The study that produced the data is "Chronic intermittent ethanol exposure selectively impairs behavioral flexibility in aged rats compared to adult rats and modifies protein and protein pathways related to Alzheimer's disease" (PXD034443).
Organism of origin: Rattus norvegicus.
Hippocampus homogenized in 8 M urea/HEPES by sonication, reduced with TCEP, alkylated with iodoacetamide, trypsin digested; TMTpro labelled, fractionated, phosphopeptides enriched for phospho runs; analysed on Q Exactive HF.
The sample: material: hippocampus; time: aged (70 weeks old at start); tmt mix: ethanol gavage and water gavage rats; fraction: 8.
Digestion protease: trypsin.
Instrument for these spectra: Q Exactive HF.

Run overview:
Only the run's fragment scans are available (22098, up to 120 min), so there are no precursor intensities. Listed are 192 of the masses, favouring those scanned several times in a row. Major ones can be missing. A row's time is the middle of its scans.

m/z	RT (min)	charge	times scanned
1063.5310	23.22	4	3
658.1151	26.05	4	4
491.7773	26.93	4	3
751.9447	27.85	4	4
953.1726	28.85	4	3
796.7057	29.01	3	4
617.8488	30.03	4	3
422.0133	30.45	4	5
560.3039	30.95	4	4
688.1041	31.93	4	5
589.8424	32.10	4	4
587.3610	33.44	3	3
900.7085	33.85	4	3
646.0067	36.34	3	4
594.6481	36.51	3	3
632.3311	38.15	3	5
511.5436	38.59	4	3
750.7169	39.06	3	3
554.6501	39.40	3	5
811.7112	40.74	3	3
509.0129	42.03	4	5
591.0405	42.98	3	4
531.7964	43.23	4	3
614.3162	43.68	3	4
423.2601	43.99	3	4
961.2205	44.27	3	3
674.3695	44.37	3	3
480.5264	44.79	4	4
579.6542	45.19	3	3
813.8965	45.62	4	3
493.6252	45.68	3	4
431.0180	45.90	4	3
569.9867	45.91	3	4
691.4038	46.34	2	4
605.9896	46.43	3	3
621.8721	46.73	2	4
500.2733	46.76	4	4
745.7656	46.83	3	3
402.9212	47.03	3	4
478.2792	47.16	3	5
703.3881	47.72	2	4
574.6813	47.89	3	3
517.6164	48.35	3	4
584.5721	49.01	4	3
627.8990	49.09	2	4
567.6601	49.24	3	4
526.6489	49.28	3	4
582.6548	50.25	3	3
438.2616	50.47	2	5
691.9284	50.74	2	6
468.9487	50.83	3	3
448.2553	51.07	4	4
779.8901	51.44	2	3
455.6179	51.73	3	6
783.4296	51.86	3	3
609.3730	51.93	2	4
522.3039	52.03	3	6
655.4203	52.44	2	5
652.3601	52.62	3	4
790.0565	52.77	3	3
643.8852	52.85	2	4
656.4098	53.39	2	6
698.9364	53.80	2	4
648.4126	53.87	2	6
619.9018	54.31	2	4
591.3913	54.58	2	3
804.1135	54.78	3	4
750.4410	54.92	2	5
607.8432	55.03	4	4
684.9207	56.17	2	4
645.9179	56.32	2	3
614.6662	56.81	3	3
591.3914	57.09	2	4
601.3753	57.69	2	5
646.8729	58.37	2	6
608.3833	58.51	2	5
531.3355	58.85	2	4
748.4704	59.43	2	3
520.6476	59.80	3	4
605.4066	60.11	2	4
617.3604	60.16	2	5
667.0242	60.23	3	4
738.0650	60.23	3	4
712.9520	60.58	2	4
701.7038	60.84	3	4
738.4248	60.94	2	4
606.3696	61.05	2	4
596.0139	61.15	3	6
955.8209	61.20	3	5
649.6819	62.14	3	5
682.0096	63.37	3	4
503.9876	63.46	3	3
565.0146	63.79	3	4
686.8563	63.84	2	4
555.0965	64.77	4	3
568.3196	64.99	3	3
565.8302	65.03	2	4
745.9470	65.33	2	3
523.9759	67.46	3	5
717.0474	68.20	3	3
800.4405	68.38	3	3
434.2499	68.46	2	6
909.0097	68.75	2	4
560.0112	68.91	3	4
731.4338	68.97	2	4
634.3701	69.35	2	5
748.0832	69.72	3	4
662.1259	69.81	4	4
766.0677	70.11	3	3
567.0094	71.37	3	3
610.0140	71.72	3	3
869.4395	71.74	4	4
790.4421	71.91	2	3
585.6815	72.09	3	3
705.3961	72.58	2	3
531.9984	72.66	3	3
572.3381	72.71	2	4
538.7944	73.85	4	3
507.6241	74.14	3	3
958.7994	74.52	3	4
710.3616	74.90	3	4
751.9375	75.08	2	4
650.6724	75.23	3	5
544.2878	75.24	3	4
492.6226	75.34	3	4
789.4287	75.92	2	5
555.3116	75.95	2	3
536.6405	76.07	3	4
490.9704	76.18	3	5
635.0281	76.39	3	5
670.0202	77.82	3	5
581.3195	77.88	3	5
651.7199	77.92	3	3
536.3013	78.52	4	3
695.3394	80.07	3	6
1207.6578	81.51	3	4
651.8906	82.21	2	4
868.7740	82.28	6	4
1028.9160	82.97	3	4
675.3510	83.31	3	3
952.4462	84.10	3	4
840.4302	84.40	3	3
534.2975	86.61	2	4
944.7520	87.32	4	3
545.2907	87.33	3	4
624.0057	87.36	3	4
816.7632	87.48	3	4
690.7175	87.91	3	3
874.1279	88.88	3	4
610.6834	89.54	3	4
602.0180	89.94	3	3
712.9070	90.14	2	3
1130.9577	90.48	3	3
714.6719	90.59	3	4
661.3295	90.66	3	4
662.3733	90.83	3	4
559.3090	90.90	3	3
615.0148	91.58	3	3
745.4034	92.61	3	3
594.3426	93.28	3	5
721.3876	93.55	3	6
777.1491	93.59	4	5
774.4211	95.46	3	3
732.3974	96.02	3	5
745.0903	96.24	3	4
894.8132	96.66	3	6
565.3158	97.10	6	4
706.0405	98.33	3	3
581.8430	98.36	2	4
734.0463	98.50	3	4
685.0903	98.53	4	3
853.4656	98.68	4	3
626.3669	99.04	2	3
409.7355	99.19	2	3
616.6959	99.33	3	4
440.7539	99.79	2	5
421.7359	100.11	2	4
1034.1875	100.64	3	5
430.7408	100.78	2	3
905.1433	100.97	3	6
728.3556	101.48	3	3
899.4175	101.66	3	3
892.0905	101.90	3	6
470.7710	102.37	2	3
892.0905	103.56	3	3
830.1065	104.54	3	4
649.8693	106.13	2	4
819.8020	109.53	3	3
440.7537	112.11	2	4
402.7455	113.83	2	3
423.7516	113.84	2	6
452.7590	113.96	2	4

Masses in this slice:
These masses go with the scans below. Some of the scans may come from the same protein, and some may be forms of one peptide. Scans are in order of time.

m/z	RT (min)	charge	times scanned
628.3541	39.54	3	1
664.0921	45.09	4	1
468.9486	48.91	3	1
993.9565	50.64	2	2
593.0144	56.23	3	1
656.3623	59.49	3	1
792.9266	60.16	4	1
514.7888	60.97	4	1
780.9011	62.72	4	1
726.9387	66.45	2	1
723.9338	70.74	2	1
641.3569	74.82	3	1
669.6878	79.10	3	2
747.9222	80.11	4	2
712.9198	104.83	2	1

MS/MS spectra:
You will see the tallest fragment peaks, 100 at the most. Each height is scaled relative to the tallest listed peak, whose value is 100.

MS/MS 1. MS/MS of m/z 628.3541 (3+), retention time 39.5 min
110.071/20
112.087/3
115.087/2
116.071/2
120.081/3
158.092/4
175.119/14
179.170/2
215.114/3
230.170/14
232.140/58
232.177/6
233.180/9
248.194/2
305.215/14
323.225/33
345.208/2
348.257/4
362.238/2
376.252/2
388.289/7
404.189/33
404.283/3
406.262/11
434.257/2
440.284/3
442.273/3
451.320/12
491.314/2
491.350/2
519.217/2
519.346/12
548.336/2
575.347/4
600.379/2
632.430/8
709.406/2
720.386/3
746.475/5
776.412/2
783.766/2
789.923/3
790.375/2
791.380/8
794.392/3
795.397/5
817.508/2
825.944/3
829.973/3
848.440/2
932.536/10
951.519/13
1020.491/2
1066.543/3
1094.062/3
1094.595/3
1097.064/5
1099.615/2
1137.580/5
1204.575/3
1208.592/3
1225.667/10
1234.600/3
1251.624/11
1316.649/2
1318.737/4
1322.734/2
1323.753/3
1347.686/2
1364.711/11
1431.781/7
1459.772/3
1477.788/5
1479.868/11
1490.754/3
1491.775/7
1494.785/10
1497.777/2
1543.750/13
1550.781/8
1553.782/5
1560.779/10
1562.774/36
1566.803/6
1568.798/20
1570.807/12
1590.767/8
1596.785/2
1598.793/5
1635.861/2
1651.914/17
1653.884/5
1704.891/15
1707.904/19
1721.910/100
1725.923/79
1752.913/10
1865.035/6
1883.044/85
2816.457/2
Candidate sequences:
1. (tmtpro)-TIINADK(tmtpro)DGDGR - 99%
From: Calcineurin subunit B type 1 (Ppp3r1, P63100)
Assignments: 112.09 [imm. R-NH3] | 158.09 [y1-NH3] | 175.12 [y1] | 215.11 [y2-NH3] | 232.14 [y2] | 305.22 [tag ion] | 404.19 [y4] | 406.26 [b1] | 491.35 [a2] | 519.22 [y5] | 519.35 [b2] | 632.43 [b3] | 720.39 [internal DK(tmtpro)DG] | 746.48 [b4] | 817.51 [b5] | 932.54 [b6] | 951.52 [y6] | 1066.54 [y7] | 1137.58 [y8] | 1234.60 [y9-NH3] | 1251.62 [y9] | 1347.69 [y10-NH3] | 1364.71 [y10] | 1459.77 [y11-H2O] | 1477.79 [y11] | 1479.87 [b8] | 1651.91 [b10] | 1883.04 [parent]

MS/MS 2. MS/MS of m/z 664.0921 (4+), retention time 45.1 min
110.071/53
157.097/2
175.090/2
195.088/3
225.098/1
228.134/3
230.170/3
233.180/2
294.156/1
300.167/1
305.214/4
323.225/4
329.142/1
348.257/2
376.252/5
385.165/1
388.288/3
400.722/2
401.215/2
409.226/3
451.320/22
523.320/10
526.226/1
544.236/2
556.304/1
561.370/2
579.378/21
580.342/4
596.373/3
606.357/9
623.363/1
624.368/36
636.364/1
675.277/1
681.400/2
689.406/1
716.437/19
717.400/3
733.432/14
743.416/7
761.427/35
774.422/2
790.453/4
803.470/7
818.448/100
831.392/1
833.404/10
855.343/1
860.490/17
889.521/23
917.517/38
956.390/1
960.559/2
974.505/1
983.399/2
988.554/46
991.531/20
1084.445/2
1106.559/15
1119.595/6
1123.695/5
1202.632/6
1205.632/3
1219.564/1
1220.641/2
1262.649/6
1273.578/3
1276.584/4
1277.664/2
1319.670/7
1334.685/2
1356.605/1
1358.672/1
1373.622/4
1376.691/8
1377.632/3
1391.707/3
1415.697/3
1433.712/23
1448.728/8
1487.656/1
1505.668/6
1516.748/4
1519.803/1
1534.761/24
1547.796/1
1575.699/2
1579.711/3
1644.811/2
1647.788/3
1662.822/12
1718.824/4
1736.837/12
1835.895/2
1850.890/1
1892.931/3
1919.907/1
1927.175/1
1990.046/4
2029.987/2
Candidate sequences:
1. (tmtpro)-AFTHGVAMTGGGGVN(deam)MGSHQK(tmtpro) - 99%
From: Gamma-adducin (Add3, Q62847)
Assignments: 110.07 [imm. H] | 157.10 [internal GV] | 195.09 [internal HG] | 225.10 [internal SH] | 228.13 [internal GVA] | 294.16 [internal HGV] | 305.21 [tag ion] | 348.26 [a1] | 376.25 [b1] | 400.72 [b5-H2O(2+)] | 451.32 [y1] | 523.32 [b2] | 561.37 [y2-H2O] | 579.38 [y2] | 596.37 [a3] | 606.36 [b3-H2O] | 624.37 [b3] | 716.44 [y3] | 733.43 [a4] | 743.42 [b4-H2O] | 761.43 [b4] | 790.45 [a5] | 803.47 [y4] | 818.45 [b5] | 833.40 [y14(2+)] | 860.49 [y5] | 889.52 [a6] | 917.52 [b6] | 960.56 [a7] | 974.51 [y6-NH3] | 988.55 [b7] | 991.53 [y6] | 1106.56 [y7] | 1119.60 [b8] | 1202.63 [b9-H2O] | 1205.63 [y8] | 1220.64 [b9] | 1262.65 [y9] | 1277.66 [b10] | 1319.67 [y10] | 1334.69 [b11] | 1358.67 [y11-H2O] | 1376.69 [y11] | 1391.71 [b12] | 1415.70 [y12-H2O] | 1433.71 [y12] | 1448.73 [b13] | 1516.75 [y13-H2O] | 1519.80 [a14] | 1534.76 [y13] | 1547.80 [b14] | 1644.81 [b15-H2O] | 1647.79 [y14-H2O] | 1662.82 [b15] | 1718.82 [y15-H2O] | 1736.84 [y15] | 1835.90 [y16] | 1850.89 [b17] | 1892.93 [y17] | 1919.91 [b18-H2O] | 2029.99 [y18]

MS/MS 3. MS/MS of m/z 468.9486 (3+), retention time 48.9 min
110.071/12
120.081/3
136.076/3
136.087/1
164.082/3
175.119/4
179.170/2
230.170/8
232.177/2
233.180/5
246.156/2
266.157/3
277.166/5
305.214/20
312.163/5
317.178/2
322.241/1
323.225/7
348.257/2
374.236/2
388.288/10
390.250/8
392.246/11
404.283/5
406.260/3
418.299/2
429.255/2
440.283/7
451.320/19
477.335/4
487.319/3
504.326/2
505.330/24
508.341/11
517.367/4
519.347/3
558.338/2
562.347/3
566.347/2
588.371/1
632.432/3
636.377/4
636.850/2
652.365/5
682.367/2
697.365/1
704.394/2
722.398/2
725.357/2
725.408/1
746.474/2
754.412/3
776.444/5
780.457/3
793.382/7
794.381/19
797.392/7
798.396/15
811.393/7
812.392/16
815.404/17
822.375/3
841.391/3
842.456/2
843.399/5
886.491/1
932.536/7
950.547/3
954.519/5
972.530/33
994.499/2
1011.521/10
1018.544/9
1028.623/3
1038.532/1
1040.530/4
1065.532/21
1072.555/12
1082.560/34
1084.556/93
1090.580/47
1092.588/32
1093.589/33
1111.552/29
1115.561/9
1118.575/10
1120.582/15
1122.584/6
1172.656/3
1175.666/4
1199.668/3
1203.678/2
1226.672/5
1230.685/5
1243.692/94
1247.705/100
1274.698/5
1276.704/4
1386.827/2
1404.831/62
Candidate sequences:
1. (tmtpro)-TIINADK(tmtpro) with a sodium ion in place of a proton (+21.982 Da); the site is not settled - 40%
2. none of these - 60%
From: Calcineurin subunit B type 1 (Ppp3r1, P63100), if the peptide is right
Assignments: 305.21 [tag ion] | 406.26 [b1] | 451.32 [y1] | 519.35 [b2] | 632.43 [b3] | 746.47 [b4] | 886.49 [y5] | 954.52 [b6] | 1404.83 [parent]

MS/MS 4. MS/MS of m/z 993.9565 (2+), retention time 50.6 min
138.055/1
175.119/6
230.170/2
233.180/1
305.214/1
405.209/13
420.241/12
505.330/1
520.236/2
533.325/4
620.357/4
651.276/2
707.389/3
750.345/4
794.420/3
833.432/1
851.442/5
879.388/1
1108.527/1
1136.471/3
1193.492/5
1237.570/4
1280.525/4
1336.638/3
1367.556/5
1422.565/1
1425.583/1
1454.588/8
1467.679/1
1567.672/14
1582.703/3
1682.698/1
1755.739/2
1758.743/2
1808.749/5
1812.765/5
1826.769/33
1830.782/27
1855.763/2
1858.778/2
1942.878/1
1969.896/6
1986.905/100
Candidate sequences:
1. (tmtpro)-DISSSGPC(cam)EVMDTER - 99%
From: peptidylprolyl isomerase (Fkbp15, A0A8I6A7U0)
Assignments: 175.12 [y1] | 305.21 [tag ion] | 405.21 [y3] | 420.24 [b1] | 505.33 [a2] | 520.24 [y4] | 533.33 [b2] | 620.36 [b3] | 651.28 [y5] | 707.39 [b4] | 750.35 [y6] | 794.42 [b5] | 833.43 [b6-H2O] | 851.44 [b6] | 879.39 [y7] | 1108.53 [b8] | 1136.47 [y9] | 1193.49 [y10] | 1237.57 [b9] | 1280.53 [y11] | 1336.64 [b10] | 1367.56 [y12] | 1454.59 [y13] | 1467.68 [b11] | 1567.67 [y14] | 1582.70 [b12] | 1986.91 [parent]

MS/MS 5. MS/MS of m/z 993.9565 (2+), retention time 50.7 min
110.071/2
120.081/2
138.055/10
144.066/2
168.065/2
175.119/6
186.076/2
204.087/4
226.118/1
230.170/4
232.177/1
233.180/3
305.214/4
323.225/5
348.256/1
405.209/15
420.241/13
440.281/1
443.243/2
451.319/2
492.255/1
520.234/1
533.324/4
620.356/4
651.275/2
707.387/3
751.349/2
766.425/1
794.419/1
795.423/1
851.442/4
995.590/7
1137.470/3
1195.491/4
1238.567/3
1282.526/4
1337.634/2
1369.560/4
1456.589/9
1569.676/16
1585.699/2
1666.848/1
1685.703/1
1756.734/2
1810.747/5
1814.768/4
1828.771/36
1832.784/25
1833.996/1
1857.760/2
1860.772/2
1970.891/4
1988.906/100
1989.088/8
The same precursor as scan 4 and at about the same time. The peaks in common include scan 4's b3, b4, b5, b6, y1, y3, y4 and y5.
Candidate sequences:
1. (tmtpro)-DISSSGPC(cam)EVMDTER - 99%
From: peptidylprolyl isomerase (Fkbp15, A0A8I6A7U0)
Assignments: 175.12 [y1] | 305.21 [tag ion] | 405.21 [y3] | 420.24 [b1] | 520.23 [y4] | 533.32 [b2] | 620.36 [b3] | 651.28 [y5] | 707.39 [b4] | 766.43 [a5] | 794.42 [b5] | 851.44 [b6]

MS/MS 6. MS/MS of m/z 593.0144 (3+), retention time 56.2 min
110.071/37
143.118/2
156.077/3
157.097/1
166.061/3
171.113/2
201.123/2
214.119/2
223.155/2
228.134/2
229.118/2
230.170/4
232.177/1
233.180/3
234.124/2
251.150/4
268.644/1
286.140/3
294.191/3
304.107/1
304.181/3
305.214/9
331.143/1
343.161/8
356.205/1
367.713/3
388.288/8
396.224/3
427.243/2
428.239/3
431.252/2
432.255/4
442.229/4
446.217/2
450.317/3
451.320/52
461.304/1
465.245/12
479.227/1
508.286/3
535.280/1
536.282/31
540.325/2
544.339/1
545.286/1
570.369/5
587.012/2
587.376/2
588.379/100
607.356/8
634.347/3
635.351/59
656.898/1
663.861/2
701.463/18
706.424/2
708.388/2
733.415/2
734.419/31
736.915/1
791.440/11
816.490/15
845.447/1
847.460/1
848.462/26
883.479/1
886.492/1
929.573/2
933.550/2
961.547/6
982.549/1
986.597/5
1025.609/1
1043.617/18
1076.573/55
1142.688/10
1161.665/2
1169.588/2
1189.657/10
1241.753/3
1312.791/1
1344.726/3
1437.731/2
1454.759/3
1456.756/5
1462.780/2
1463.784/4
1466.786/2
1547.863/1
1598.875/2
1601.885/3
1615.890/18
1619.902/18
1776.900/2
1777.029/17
Candidate sequences:
1. (tmtpro)-C(cam)AVVGGLDIHK(tmtpro) - 99%
From: Calcineurin subunit B type 1 (Ppp3r1, P63100)
Assignments: 110.07 [imm. H] | 143.12 [internal AV-CO] | 157.10 [internal VG] | 171.11 [internal AV] | 201.12 [internal LD-CO] | 214.12 [internal VGG] | 223.16 [internal IH-CO] | 228.13 [internal GGL] | 229.12 [internal LD] | 251.15 [internal IH] | 286.14 [internal GLD] | 305.21 [tag ion] | 343.16 [internal GGLD] | 451.32 [y1] | 465.25 [b1] | 508.29 [a2] | 536.28 [b2] | 570.37 [y2-H2O] | 587.01 [parent-H2O(3+)] | 588.38 [y2] | 607.36 [a3] | 635.35 [b3] | 656.90 [y10(2+)] | 663.86 [b10(2+)] | 701.46 [y3] | 706.42 [a4] | 734.42 [b4] | 791.44 [b5] | 816.49 [y4] | 848.46 [b6] | 929.57 [y5] | 933.55 [a7] | 961.55 [b7] | 986.60 [y6] | 1025.61 [y7-H2O] | 1043.62 [y7] | 1076.57 [b8] | 1142.69 [y8] | 1161.67 [a9] | 1189.66 [b9] | 1241.75 [y9] | 1312.79 [y10] | 1777.03 [parent]

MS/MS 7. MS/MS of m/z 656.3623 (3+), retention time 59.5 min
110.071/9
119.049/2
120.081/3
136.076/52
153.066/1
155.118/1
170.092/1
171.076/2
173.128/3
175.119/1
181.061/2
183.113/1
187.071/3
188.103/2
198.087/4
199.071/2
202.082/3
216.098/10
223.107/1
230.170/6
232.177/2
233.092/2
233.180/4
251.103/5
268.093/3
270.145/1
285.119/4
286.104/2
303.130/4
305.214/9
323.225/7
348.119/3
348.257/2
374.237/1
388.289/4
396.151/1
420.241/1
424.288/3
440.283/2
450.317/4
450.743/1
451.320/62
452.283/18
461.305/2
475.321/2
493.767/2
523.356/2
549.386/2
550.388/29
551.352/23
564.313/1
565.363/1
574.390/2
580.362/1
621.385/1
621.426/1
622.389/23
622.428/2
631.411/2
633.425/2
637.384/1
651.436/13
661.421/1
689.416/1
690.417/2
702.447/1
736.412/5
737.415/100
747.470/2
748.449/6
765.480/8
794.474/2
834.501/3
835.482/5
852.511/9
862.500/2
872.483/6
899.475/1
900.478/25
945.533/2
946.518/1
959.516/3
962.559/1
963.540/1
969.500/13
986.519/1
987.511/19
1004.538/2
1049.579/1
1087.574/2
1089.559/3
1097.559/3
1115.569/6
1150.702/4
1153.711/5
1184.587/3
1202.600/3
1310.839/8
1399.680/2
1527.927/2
Candidate sequences:
1. (tmtpro)-FVADYSQSNTVK(tmtpro) - 99%
From: Solute carrier family 25 member 44 (Slc25a44, A6J675)
Assignments: 120.08 [imm. F] | 136.08 [imm. Y] | 187.07 [internal AD] | 188.10 [internal SQ-CO] | 198.09 [internal SQ-H2O] | 202.08 [internal SN] | 216.10 [internal SQ] | 223.11 [internal YS-CO] | 233.09 [internal YS-H2O] | 251.10 [internal YS] | 285.12 [internal SQS-H2O] | 303.13 [internal SQS] | 305.21 [tag ion] | 374.24 [y4-H2O(2+)] | 424.29 [a1] | 451.32 [y1] | 452.28 [b1] | 523.36 [a2] | 550.39 [y2] | 551.35 [b2] | 622.39 [b3] | 633.43 [y3-H2O] | 651.44 [y3] | 737.42 [b4] | 747.47 [y4-H2O] | 748.45 [y4-NH3] | 765.48 [y4] | 834.50 [y5-H2O] | 835.48 [y5-NH3] | 852.51 [y5] | 872.48 [a5] | 900.48 [b5] | 959.52 [a6] | 962.56 [y6-H2O] | 963.54 [y6-NH3] | 969.50 [b6-H2O] | 987.51 [b6] | 1087.57 [a7] | 1097.56 [b7-H2O] | 1115.57 [b7] | 1184.59 [b8-H2O] | 1202.60 [b8] | 1399.68 [b10-H2O]

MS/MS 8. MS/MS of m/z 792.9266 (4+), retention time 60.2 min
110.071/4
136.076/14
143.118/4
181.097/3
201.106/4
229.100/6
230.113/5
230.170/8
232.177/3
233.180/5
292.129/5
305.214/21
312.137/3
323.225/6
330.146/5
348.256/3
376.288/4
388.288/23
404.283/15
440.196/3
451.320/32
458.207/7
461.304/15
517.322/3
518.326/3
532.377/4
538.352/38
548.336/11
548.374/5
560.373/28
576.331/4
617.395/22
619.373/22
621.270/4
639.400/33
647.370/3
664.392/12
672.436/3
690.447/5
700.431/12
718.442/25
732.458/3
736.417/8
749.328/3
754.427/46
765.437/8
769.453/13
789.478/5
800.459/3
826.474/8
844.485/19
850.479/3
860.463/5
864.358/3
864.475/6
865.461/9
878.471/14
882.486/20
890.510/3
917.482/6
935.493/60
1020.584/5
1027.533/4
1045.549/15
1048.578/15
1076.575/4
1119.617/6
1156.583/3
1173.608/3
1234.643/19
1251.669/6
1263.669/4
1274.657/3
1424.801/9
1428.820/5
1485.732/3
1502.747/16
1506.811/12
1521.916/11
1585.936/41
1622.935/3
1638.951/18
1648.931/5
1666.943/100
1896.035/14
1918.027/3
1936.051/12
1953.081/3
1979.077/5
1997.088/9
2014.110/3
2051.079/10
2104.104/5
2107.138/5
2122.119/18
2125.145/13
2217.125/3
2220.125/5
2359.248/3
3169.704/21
Candidate sequences:
1. (tmtpro)-VGVGTC(cam)GIADK(tmtpro)PMTQYQDTSK(tmtpro) - 99%
From: Survival of motor neuron-related-splicing factor 30 (Smndc1, Q4QQU6)
Assignments: 136.08 [imm. Y] | 201.11 [internal PM-CO] | 229.10 [internal PM] | 230.11 [internal TQ] | 292.13 [internal QY] | 305.21 [tag ion] | 312.14 [internal PMT-H2O] | 330.15 [internal PMT] | 376.29 [a1] | 404.28 [b1] | 451.32 [y1] | 458.21 [internal PMTQ] | 461.30 [b2] | 532.38 [a3] | 538.35 [y2] | 548.34 [internal DK(tmtpro)] | 560.37 [b3] | 617.40 [b4] | 619.37 [internal ADK(tmtpro)] | 621.27 [internal PMTQY] | 639.40 [y3] | 690.45 [a5] | 700.43 [b5-H2O] | 718.44 [b5] | 732.46 [internal IADK(tmtpro)] | 736.42 [y4-H2O] | 749.33 [internal PMTQYQ] | 754.43 [y4] | 850.48 [a6] | 860.46 [b6-H2O] | 864.48 [y5-H2O] | 865.46 [y5-NH3] | 878.47 [b6] | 882.49 [y5] | 917.48 [b7-H2O] | 935.49 [b7] | 1020.58 [a8] | 1027.53 [y6-H2O] | 1045.55 [y6] | 1048.58 [b8] | 1119.62 [b9] | 1156.58 [y7-NH3] | 1173.61 [y7] | 1234.64 [b10] | 1274.66 [y8] | 1485.73 [y10-NH3] | 1502.75 [y10] | 1638.95 [a11] | 1648.93 [b11-H2O] | 1666.94 [b11] | 1918.03 [y11-NH3] | 2104.10 [y13-NH3]

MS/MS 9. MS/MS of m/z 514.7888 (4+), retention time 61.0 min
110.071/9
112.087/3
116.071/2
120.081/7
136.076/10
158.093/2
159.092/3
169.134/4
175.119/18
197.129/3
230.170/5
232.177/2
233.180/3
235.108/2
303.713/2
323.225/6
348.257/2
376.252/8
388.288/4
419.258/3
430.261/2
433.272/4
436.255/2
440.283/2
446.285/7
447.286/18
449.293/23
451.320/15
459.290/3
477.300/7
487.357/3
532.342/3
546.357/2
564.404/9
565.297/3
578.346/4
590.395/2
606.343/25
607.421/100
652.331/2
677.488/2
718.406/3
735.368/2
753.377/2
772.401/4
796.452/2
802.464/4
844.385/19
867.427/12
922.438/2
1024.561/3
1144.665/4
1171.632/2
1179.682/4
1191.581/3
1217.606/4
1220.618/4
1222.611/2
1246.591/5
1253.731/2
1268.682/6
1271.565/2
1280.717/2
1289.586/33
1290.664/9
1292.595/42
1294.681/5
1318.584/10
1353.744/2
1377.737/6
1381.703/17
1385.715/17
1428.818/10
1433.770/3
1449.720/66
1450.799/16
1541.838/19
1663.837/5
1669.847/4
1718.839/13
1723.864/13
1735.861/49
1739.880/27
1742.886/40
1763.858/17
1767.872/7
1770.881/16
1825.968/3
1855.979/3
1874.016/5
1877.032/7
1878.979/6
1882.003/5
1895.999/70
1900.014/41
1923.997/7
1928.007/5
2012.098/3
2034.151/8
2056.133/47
Candidate sequences: unassigned

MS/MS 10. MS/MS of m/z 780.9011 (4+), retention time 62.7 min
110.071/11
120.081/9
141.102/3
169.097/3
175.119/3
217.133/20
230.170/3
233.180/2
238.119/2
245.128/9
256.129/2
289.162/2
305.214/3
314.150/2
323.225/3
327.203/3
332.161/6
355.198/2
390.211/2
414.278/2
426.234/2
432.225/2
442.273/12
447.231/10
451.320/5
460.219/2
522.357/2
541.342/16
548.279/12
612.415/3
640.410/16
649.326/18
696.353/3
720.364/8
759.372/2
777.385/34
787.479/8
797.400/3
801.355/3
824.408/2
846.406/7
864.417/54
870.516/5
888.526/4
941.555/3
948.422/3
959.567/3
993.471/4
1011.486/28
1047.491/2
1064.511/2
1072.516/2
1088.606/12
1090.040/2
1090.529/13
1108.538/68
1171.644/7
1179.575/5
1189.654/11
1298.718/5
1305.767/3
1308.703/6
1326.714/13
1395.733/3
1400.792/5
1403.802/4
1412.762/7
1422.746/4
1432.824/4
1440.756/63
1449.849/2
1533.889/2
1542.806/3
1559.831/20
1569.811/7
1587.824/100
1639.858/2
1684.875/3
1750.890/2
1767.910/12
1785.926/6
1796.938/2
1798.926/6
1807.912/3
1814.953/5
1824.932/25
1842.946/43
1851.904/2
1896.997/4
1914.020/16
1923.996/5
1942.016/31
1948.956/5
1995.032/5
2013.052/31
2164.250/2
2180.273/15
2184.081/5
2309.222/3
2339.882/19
Candidate sequences:
1. (tmtpro)-HVVFTAETHNFPTGVAPFSGATTGTGGR - 99%
From: Phosphoribosylformylglycinamidine synthase (Pfas, D4AB17)
Assignments: 110.07 [imm. H] | 120.08 [imm. F] | 141.10 [internal AP-CO] | 169.10 [internal AP] | 175.12 [y1] | 217.13 [internal FP-CO] | 238.12 [internal PTG-H2O] | 245.13 [internal FP] | 256.13 [internal PTG] | 289.16 [y3] | 305.21 [tag ion] | 314.15 [internal PFS-H2O] | 332.16 [internal PFS] | 355.20 [internal PTGV] | 390.21 [y4] | 414.28 [a1] | 426.23 [internal PTGVA] | 442.27 [b1] | 447.23 [y5] | 460.22 [internal NFPT] | 541.34 [b2] | 548.28 [y6] | 612.42 [a3] | 640.41 [b3] | 649.33 [y7] | 720.36 [y8] | 759.37 [y9-H2O] | 777.39 [y9] | 787.48 [b4] | 846.41 [y10-H2O] | 864.42 [y10] | 870.52 [b5-H2O] | 888.53 [b5] | 941.56 [b6-H2O] | 959.57 [b6] | 993.47 [y11-H2O] | 1011.49 [y11] | 1072.52 [y22-H2O(2+)] | 1088.61 [b7] | 1090.53 [y12-H2O] | 1108.54 [y12] | 1171.64 [b8-H2O] | 1179.58 [y13] | 1189.65 [b8] | 1298.72 [a9] | 1308.70 [b9-H2O] | 1326.71 [b9] | 1412.76 [a10] | 1422.75 [b10-H2O] | 1440.76 [b10] | 1559.83 [a11] | 1569.81 [b11-H2O] | 1587.82 [b11] | 1684.88 [b12] | 1767.91 [b13-H2O] | 1785.93 [b13] | 1814.95 [a14] | 1824.93 [b14-H2O] | 1842.95 [b14] | 1914.02 [a15] | 1924.00 [b15-H2O] | 1942.02 [b15] | 1995.03 [b16-H2O] | 2013.05 [b16]

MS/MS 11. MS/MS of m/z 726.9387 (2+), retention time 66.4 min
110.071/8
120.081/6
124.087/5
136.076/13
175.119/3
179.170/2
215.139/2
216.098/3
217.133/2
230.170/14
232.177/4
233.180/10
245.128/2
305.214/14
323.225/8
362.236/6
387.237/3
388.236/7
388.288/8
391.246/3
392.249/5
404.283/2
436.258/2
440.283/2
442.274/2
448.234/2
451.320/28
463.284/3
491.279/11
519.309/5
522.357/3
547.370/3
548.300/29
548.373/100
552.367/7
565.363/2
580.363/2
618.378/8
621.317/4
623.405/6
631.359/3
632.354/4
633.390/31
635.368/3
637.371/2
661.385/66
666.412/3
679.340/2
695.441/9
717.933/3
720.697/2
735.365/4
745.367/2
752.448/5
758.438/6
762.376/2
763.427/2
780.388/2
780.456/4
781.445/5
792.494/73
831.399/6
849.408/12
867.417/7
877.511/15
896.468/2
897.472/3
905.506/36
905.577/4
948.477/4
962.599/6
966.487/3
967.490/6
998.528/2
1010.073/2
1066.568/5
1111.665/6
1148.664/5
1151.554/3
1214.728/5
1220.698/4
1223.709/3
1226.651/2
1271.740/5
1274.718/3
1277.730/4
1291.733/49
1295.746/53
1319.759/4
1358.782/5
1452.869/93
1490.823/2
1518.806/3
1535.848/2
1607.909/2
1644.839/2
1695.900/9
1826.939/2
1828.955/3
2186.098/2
Candidate sequences:
1. (tmtpro)-GEGLPFPK(tmtpro) - 99%
From: DnaJ heat shock protein family (Hsp40) member B5 (Dnajb5, A0A0G2K9H9)
Assignments: 120.08 [imm. F] | 217.13 [internal PF-CO] | 245.13 [internal PF] | 305.21 [tag ion] | 362.24 [b1] | 388.24 [y4-NH3(2+)] | 451.32 [y1] | 463.28 [a2] | 491.28 [b2] | 548.30 [b3] | 548.37 [y2] | 633.39 [a4] | 661.39 [b4] | 695.44 [y3] | 717.93 [parent-H2O(2+)] | 758.44 [b5] | 792.49 [y4] | 877.51 [a6] | 905.51 [b6] | 905.58 [y5] | 962.60 [y6] | 1452.87 [parent]

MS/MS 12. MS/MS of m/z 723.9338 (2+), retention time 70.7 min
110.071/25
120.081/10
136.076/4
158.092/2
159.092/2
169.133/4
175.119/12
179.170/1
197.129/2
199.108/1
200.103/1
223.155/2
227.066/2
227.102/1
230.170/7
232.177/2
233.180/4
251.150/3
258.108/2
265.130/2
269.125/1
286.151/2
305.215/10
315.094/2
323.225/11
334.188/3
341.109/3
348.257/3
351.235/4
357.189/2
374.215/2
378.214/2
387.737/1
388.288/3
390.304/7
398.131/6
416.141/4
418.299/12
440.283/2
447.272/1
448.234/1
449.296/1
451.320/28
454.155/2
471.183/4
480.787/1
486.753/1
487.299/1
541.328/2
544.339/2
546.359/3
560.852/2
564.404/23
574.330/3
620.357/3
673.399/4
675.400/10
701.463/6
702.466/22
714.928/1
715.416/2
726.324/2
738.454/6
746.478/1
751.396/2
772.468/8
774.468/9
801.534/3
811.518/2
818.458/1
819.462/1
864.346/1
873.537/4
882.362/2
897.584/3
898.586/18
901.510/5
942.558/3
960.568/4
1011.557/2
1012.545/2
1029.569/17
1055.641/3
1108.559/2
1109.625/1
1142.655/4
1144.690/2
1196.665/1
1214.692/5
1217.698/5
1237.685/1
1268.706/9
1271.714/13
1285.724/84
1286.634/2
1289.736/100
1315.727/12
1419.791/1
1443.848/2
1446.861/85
Candidate sequences:
1. (tmtpro)-IQEVVSLAQR - 99%
From: Coiled-coil domain-containing protein 141 (Ccdc141, D3ZEY0)
Assignments: 158.09 [y1-NH3] | 175.12 [y1] | 286.15 [y2-NH3] | 305.22 [tag ion] | 357.19 [y3-NH3] | 374.22 [y3] | 390.30 [a1] | 418.30 [b1] | 487.30 [y4] | 546.36 [b2] | 574.33 [y5] | 673.40 [y6] | 675.40 [b3] | 714.93 [parent-H2O(2+)] | 715.42 [parent-NH3(2+)] | 746.48 [a4] | 772.47 [y7] | 774.47 [b4] | 873.54 [b5] | 901.51 [y8] | 942.56 [b6-H2O] | 960.57 [b6] | 1011.56 [y9-H2O] | 1012.55 [y9-NH3] | 1029.57 [y9] | 1055.64 [b7-H2O] | 1144.69 [b8] | 1446.86 [parent]

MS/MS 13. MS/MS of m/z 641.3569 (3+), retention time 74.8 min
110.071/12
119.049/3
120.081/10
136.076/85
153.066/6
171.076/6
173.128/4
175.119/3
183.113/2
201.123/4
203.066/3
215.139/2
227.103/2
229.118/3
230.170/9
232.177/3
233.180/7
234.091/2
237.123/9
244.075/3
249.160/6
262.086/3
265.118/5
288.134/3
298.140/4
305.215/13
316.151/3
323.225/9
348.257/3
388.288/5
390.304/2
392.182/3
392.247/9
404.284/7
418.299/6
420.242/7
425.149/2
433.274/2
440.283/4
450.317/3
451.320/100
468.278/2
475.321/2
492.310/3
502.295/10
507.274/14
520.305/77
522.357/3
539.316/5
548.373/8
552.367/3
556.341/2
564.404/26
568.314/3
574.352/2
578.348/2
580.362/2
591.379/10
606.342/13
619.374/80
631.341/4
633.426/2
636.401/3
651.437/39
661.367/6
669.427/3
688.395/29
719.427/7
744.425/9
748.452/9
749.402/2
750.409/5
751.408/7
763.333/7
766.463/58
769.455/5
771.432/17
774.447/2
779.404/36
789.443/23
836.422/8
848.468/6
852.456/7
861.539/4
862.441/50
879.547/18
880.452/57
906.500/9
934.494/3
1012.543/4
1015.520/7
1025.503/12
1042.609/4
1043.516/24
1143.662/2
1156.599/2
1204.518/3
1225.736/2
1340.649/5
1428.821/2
Candidate sequences:
1. (tmtpro)-SQVC(cam)TYLDSLK(tmtpro) - 99%
From: Adenylate kinase isoenzyme 1 (Ak1, P39069)
Assignments: 136.08 [imm. Y] | 173.13 [internal SL-CO] | 183.11 [internal SL-H2O] | 201.12 [internal SL] | 203.07 [internal DS] | 229.12 [internal LD] | 234.09 [internal C(cam)T-CO] | 237.12 [internal TY-CO] | 244.08 [internal C(cam)T-H2O] | 262.09 [internal C(cam)T] | 265.12 [internal TY] | 298.14 [internal LDS-H2O] | 305.22 [tag ion] | 316.15 [internal LDS] | 392.18 [internal YLD] | 392.25 [b1] | 425.15 [internal C(cam)TY] | 451.32 [y1] | 492.31 [a2] | 502.30 [b2-H2O] | 520.31 [b2] | 564.40 [y2] | 591.38 [a3] | 619.37 [b3] | 633.43 [y3-H2O] | 651.44 [y3] | 748.45 [y4-H2O] | 751.41 [a4] | 766.46 [y4] | 779.40 [b4] | 852.46 [a5] | 861.54 [y5-H2O] | 862.44 [b5-H2O] | 879.55 [y5] | 880.45 [b5] | 1015.52 [a6] | 1025.50 [b6-H2O] | 1042.61 [y6] | 1043.52 [b6] | 1143.66 [y7] | 1156.60 [b7] | 1340.65 [b9-H2O]

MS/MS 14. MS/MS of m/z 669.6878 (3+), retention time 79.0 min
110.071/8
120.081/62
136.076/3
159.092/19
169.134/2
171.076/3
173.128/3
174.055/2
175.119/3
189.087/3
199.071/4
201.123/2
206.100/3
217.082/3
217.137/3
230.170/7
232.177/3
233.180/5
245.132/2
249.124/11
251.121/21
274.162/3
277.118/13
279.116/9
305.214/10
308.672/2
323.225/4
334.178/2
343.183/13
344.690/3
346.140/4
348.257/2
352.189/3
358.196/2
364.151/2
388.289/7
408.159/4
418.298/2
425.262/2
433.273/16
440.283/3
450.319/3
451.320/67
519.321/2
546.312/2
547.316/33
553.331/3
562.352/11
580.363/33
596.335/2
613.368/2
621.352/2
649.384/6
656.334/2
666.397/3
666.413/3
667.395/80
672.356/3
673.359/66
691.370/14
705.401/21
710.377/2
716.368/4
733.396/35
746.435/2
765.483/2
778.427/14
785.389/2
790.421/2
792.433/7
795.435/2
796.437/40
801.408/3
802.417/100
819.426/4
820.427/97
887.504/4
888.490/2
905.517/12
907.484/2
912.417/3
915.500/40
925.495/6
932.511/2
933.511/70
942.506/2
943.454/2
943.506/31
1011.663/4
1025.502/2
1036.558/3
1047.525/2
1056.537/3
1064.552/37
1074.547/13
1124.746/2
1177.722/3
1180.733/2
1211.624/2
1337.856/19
Candidate sequences:
1. (tmtpro)-QNWSIMFESEK(tmtpro) - 99%
From: peptidylprolyl isomerase (Fkbp15, A0A8I6A7U0)
Assignments: 120.08 [imm. F] | 159.09 [imm. W] | 173.13 [internal SI-CO] | 189.09 [internal ES-CO] | 199.07 [internal ES-H2O] | 201.12 [internal SI] | 217.08 [internal ES] | 217.14 [internal IM-CO] | 245.13 [internal IM] | 249.12 [internal FE-CO] | 251.12 [internal MF-CO] | 277.12 [internal FE] | 279.12 [internal MF] | 305.21 [tag ion] | 346.14 [internal FES-H2O] | 364.15 [internal FES] | 408.16 [internal MFE] | 433.27 [b1] | 451.32 [y1] | 519.32 [a2] | 547.32 [b2] | 562.35 [y2-H2O] | 580.36 [y2] | 649.38 [y3-H2O] | 667.40 [y3] | 705.40 [a3] | 716.37 [b3-NH3] | 733.40 [b3] | 778.43 [y4-H2O] | 792.43 [a4] | 796.44 [y4] | 802.42 [b4-H2O] | 820.43 [b4] | 905.52 [a5] | 915.50 [b5-H2O] | 925.50 [y5-H2O] | 933.51 [b5] | 943.51 [y5] | 1036.56 [a6] | 1047.53 [b6-NH3] | 1056.54 [y6-H2O] | 1064.55 [b6] | 1074.55 [y6] | 1211.62 [b7]

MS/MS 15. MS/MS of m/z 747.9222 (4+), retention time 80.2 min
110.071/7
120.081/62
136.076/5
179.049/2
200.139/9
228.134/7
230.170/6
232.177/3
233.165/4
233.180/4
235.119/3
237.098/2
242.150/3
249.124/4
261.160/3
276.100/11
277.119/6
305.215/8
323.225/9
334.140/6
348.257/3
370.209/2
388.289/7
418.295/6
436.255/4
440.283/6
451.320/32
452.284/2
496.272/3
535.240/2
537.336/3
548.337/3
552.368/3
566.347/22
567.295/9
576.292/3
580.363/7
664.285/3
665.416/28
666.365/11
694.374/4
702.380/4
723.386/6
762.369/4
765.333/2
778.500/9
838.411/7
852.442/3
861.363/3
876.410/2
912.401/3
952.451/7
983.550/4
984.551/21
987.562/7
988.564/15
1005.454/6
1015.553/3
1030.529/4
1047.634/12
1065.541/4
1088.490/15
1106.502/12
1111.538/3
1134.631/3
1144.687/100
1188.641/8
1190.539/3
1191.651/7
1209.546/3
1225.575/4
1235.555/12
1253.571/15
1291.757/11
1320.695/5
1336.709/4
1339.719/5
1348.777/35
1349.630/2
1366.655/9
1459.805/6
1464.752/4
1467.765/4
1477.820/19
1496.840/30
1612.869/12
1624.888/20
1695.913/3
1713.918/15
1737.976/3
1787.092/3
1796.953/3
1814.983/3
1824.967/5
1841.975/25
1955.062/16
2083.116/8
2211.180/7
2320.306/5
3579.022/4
Candidate sequences:
1. (tmtpro)-MMVGN(deam)NLK(tmtpro)DTQLQQIVDK(tmtpro) - 95%
From: Calcineurin subunit B type 1 (Ppp3r1, P63100)
Assignments: 305.22 [tag ion] | 370.21 [internal QLQ] | 436.26 [b1] | 451.32 [y1] | 548.34 [y2-H2O] | 566.35 [y2] | 567.30 [b2] | 665.42 [y3] | 666.37 [b3] | 723.39 [b4] | 778.50 [y4] | 838.41 [b5] | 952.45 [b6] | 1065.54 [b7] | 1612.87 [b9] | 1695.91 [b10-H2O] | 1713.92 [b10] | 1841.98 [b11] | 1955.06 [b12] | 2083.12 [b13] | 2211.18 [b14]

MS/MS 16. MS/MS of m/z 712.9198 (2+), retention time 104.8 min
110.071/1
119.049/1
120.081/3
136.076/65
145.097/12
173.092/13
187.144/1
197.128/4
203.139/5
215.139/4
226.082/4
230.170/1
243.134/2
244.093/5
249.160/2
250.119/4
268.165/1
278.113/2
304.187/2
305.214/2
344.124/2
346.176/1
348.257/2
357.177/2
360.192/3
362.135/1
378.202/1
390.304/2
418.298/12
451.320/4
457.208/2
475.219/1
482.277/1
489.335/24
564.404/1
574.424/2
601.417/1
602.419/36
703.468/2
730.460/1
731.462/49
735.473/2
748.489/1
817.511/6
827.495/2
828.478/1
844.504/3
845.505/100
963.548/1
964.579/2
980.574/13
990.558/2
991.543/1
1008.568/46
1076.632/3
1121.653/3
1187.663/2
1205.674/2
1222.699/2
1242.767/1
Candidate sequences:
1. (tmtpro)-LALENYITAL - 99%
From: Amyloid-beta precursor protein (App, P08592)
Assignments: 136.08 [imm. Y] | 145.10 [internal TA-CO] | 173.09 [internal TA] | 187.14 [internal IT-CO] | 197.13 [internal IT-H2O] | 203.14 [y2] | 215.14 [internal IT] | 226.08 [internal EN-H2O] | 243.13 [internal LE] | 244.09 [internal EN] | 250.12 [internal NY-CO] | 278.11 [internal NY] | 304.19 [y3] | 305.21 [tag ion] | 357.18 [internal LEN] | 360.19 [internal YIT-H2O] | 378.20 [internal YIT] | 390.30 [a1] | 418.30 [b1] | 489.34 [b2] | 574.42 [a3] | 602.42 [b3] | 703.47 [a4] | 731.46 [b4] | 817.51 [a5] | 827.50 [b5-H2O] | 828.48 [b5-NH3] | 845.51 [b5] | 980.57 [a6] | 990.56 [b6-H2O] | 991.54 [b6-NH3] | 1008.57 [b6] | 1121.65 [b7] | 1205.67 [b8-NH3] | 1222.70 [b8]

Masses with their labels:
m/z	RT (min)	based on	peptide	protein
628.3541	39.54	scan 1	(tmtpro)-TIINADK(tmtpro)DGDGR	Ppp3r1
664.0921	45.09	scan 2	(tmtpro)-AFTHGVAMTGGGGVN(deam)MGSHQK(tmtpro)	Add3
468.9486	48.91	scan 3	(tmtpro)-TIINADK(tmtpro) + a sodium ion in place of a proton (+21.982 Da) (site open) (only a guess)	Ppp3r1, if the peptide is right
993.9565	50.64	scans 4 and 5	(tmtpro)-DISSSGPC(cam)EVMDTER	Fkbp15
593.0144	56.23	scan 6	(tmtpro)-C(cam)AVVGGLDIHK(tmtpro)	Ppp3r1
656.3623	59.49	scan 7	(tmtpro)-FVADYSQSNTVK(tmtpro)	Slc25a44
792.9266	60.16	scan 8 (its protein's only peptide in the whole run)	(tmtpro)-VGVGTC(cam)GIADK(tmtpro)PMTQYQDTSK(tmtpro)	Smndc1 (rests on one peptide)
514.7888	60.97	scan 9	unknown	-
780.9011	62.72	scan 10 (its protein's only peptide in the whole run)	(tmtpro)-HVVFTAETHNFPTGVAPFSGATTGTGGR	Pfas (rests on one peptide)
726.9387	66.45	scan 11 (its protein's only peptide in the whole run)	(tmtpro)-GEGLPFPK(tmtpro)	Dnajb5 (rests on one peptide)
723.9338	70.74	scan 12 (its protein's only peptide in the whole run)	(tmtpro)-IQEVVSLAQR	Ccdc141 (rests on one peptide)
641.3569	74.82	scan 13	(tmtpro)-SQVC(cam)TYLDSLK(tmtpro)	Ak1
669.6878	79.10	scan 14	(tmtpro)-QNWSIMFESEK(tmtpro)	Fkbp15
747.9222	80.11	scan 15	(tmtpro)-MMVGN(deam)NLK(tmtpro)DTQLQQIVDK(tmtpro)	Ppp3r1
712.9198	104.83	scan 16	(tmtpro)-LALENYITAL	App

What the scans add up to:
- Scans 1, 6 and 15: 3 peptides of Calcineurin subunit B type 1 (Ppp3r1, P63100). These scans cover residues 118-147 and 154-164 of its 170 residues. Scan 3 may belong here too.
- Scans 4, 5 and 14: 2 peptides of peptidylprolyl isomerase (Fkbp15, A0A8I6A7U0). These scans cover residues 148-158 and 1125-1139 of its 1215 residues.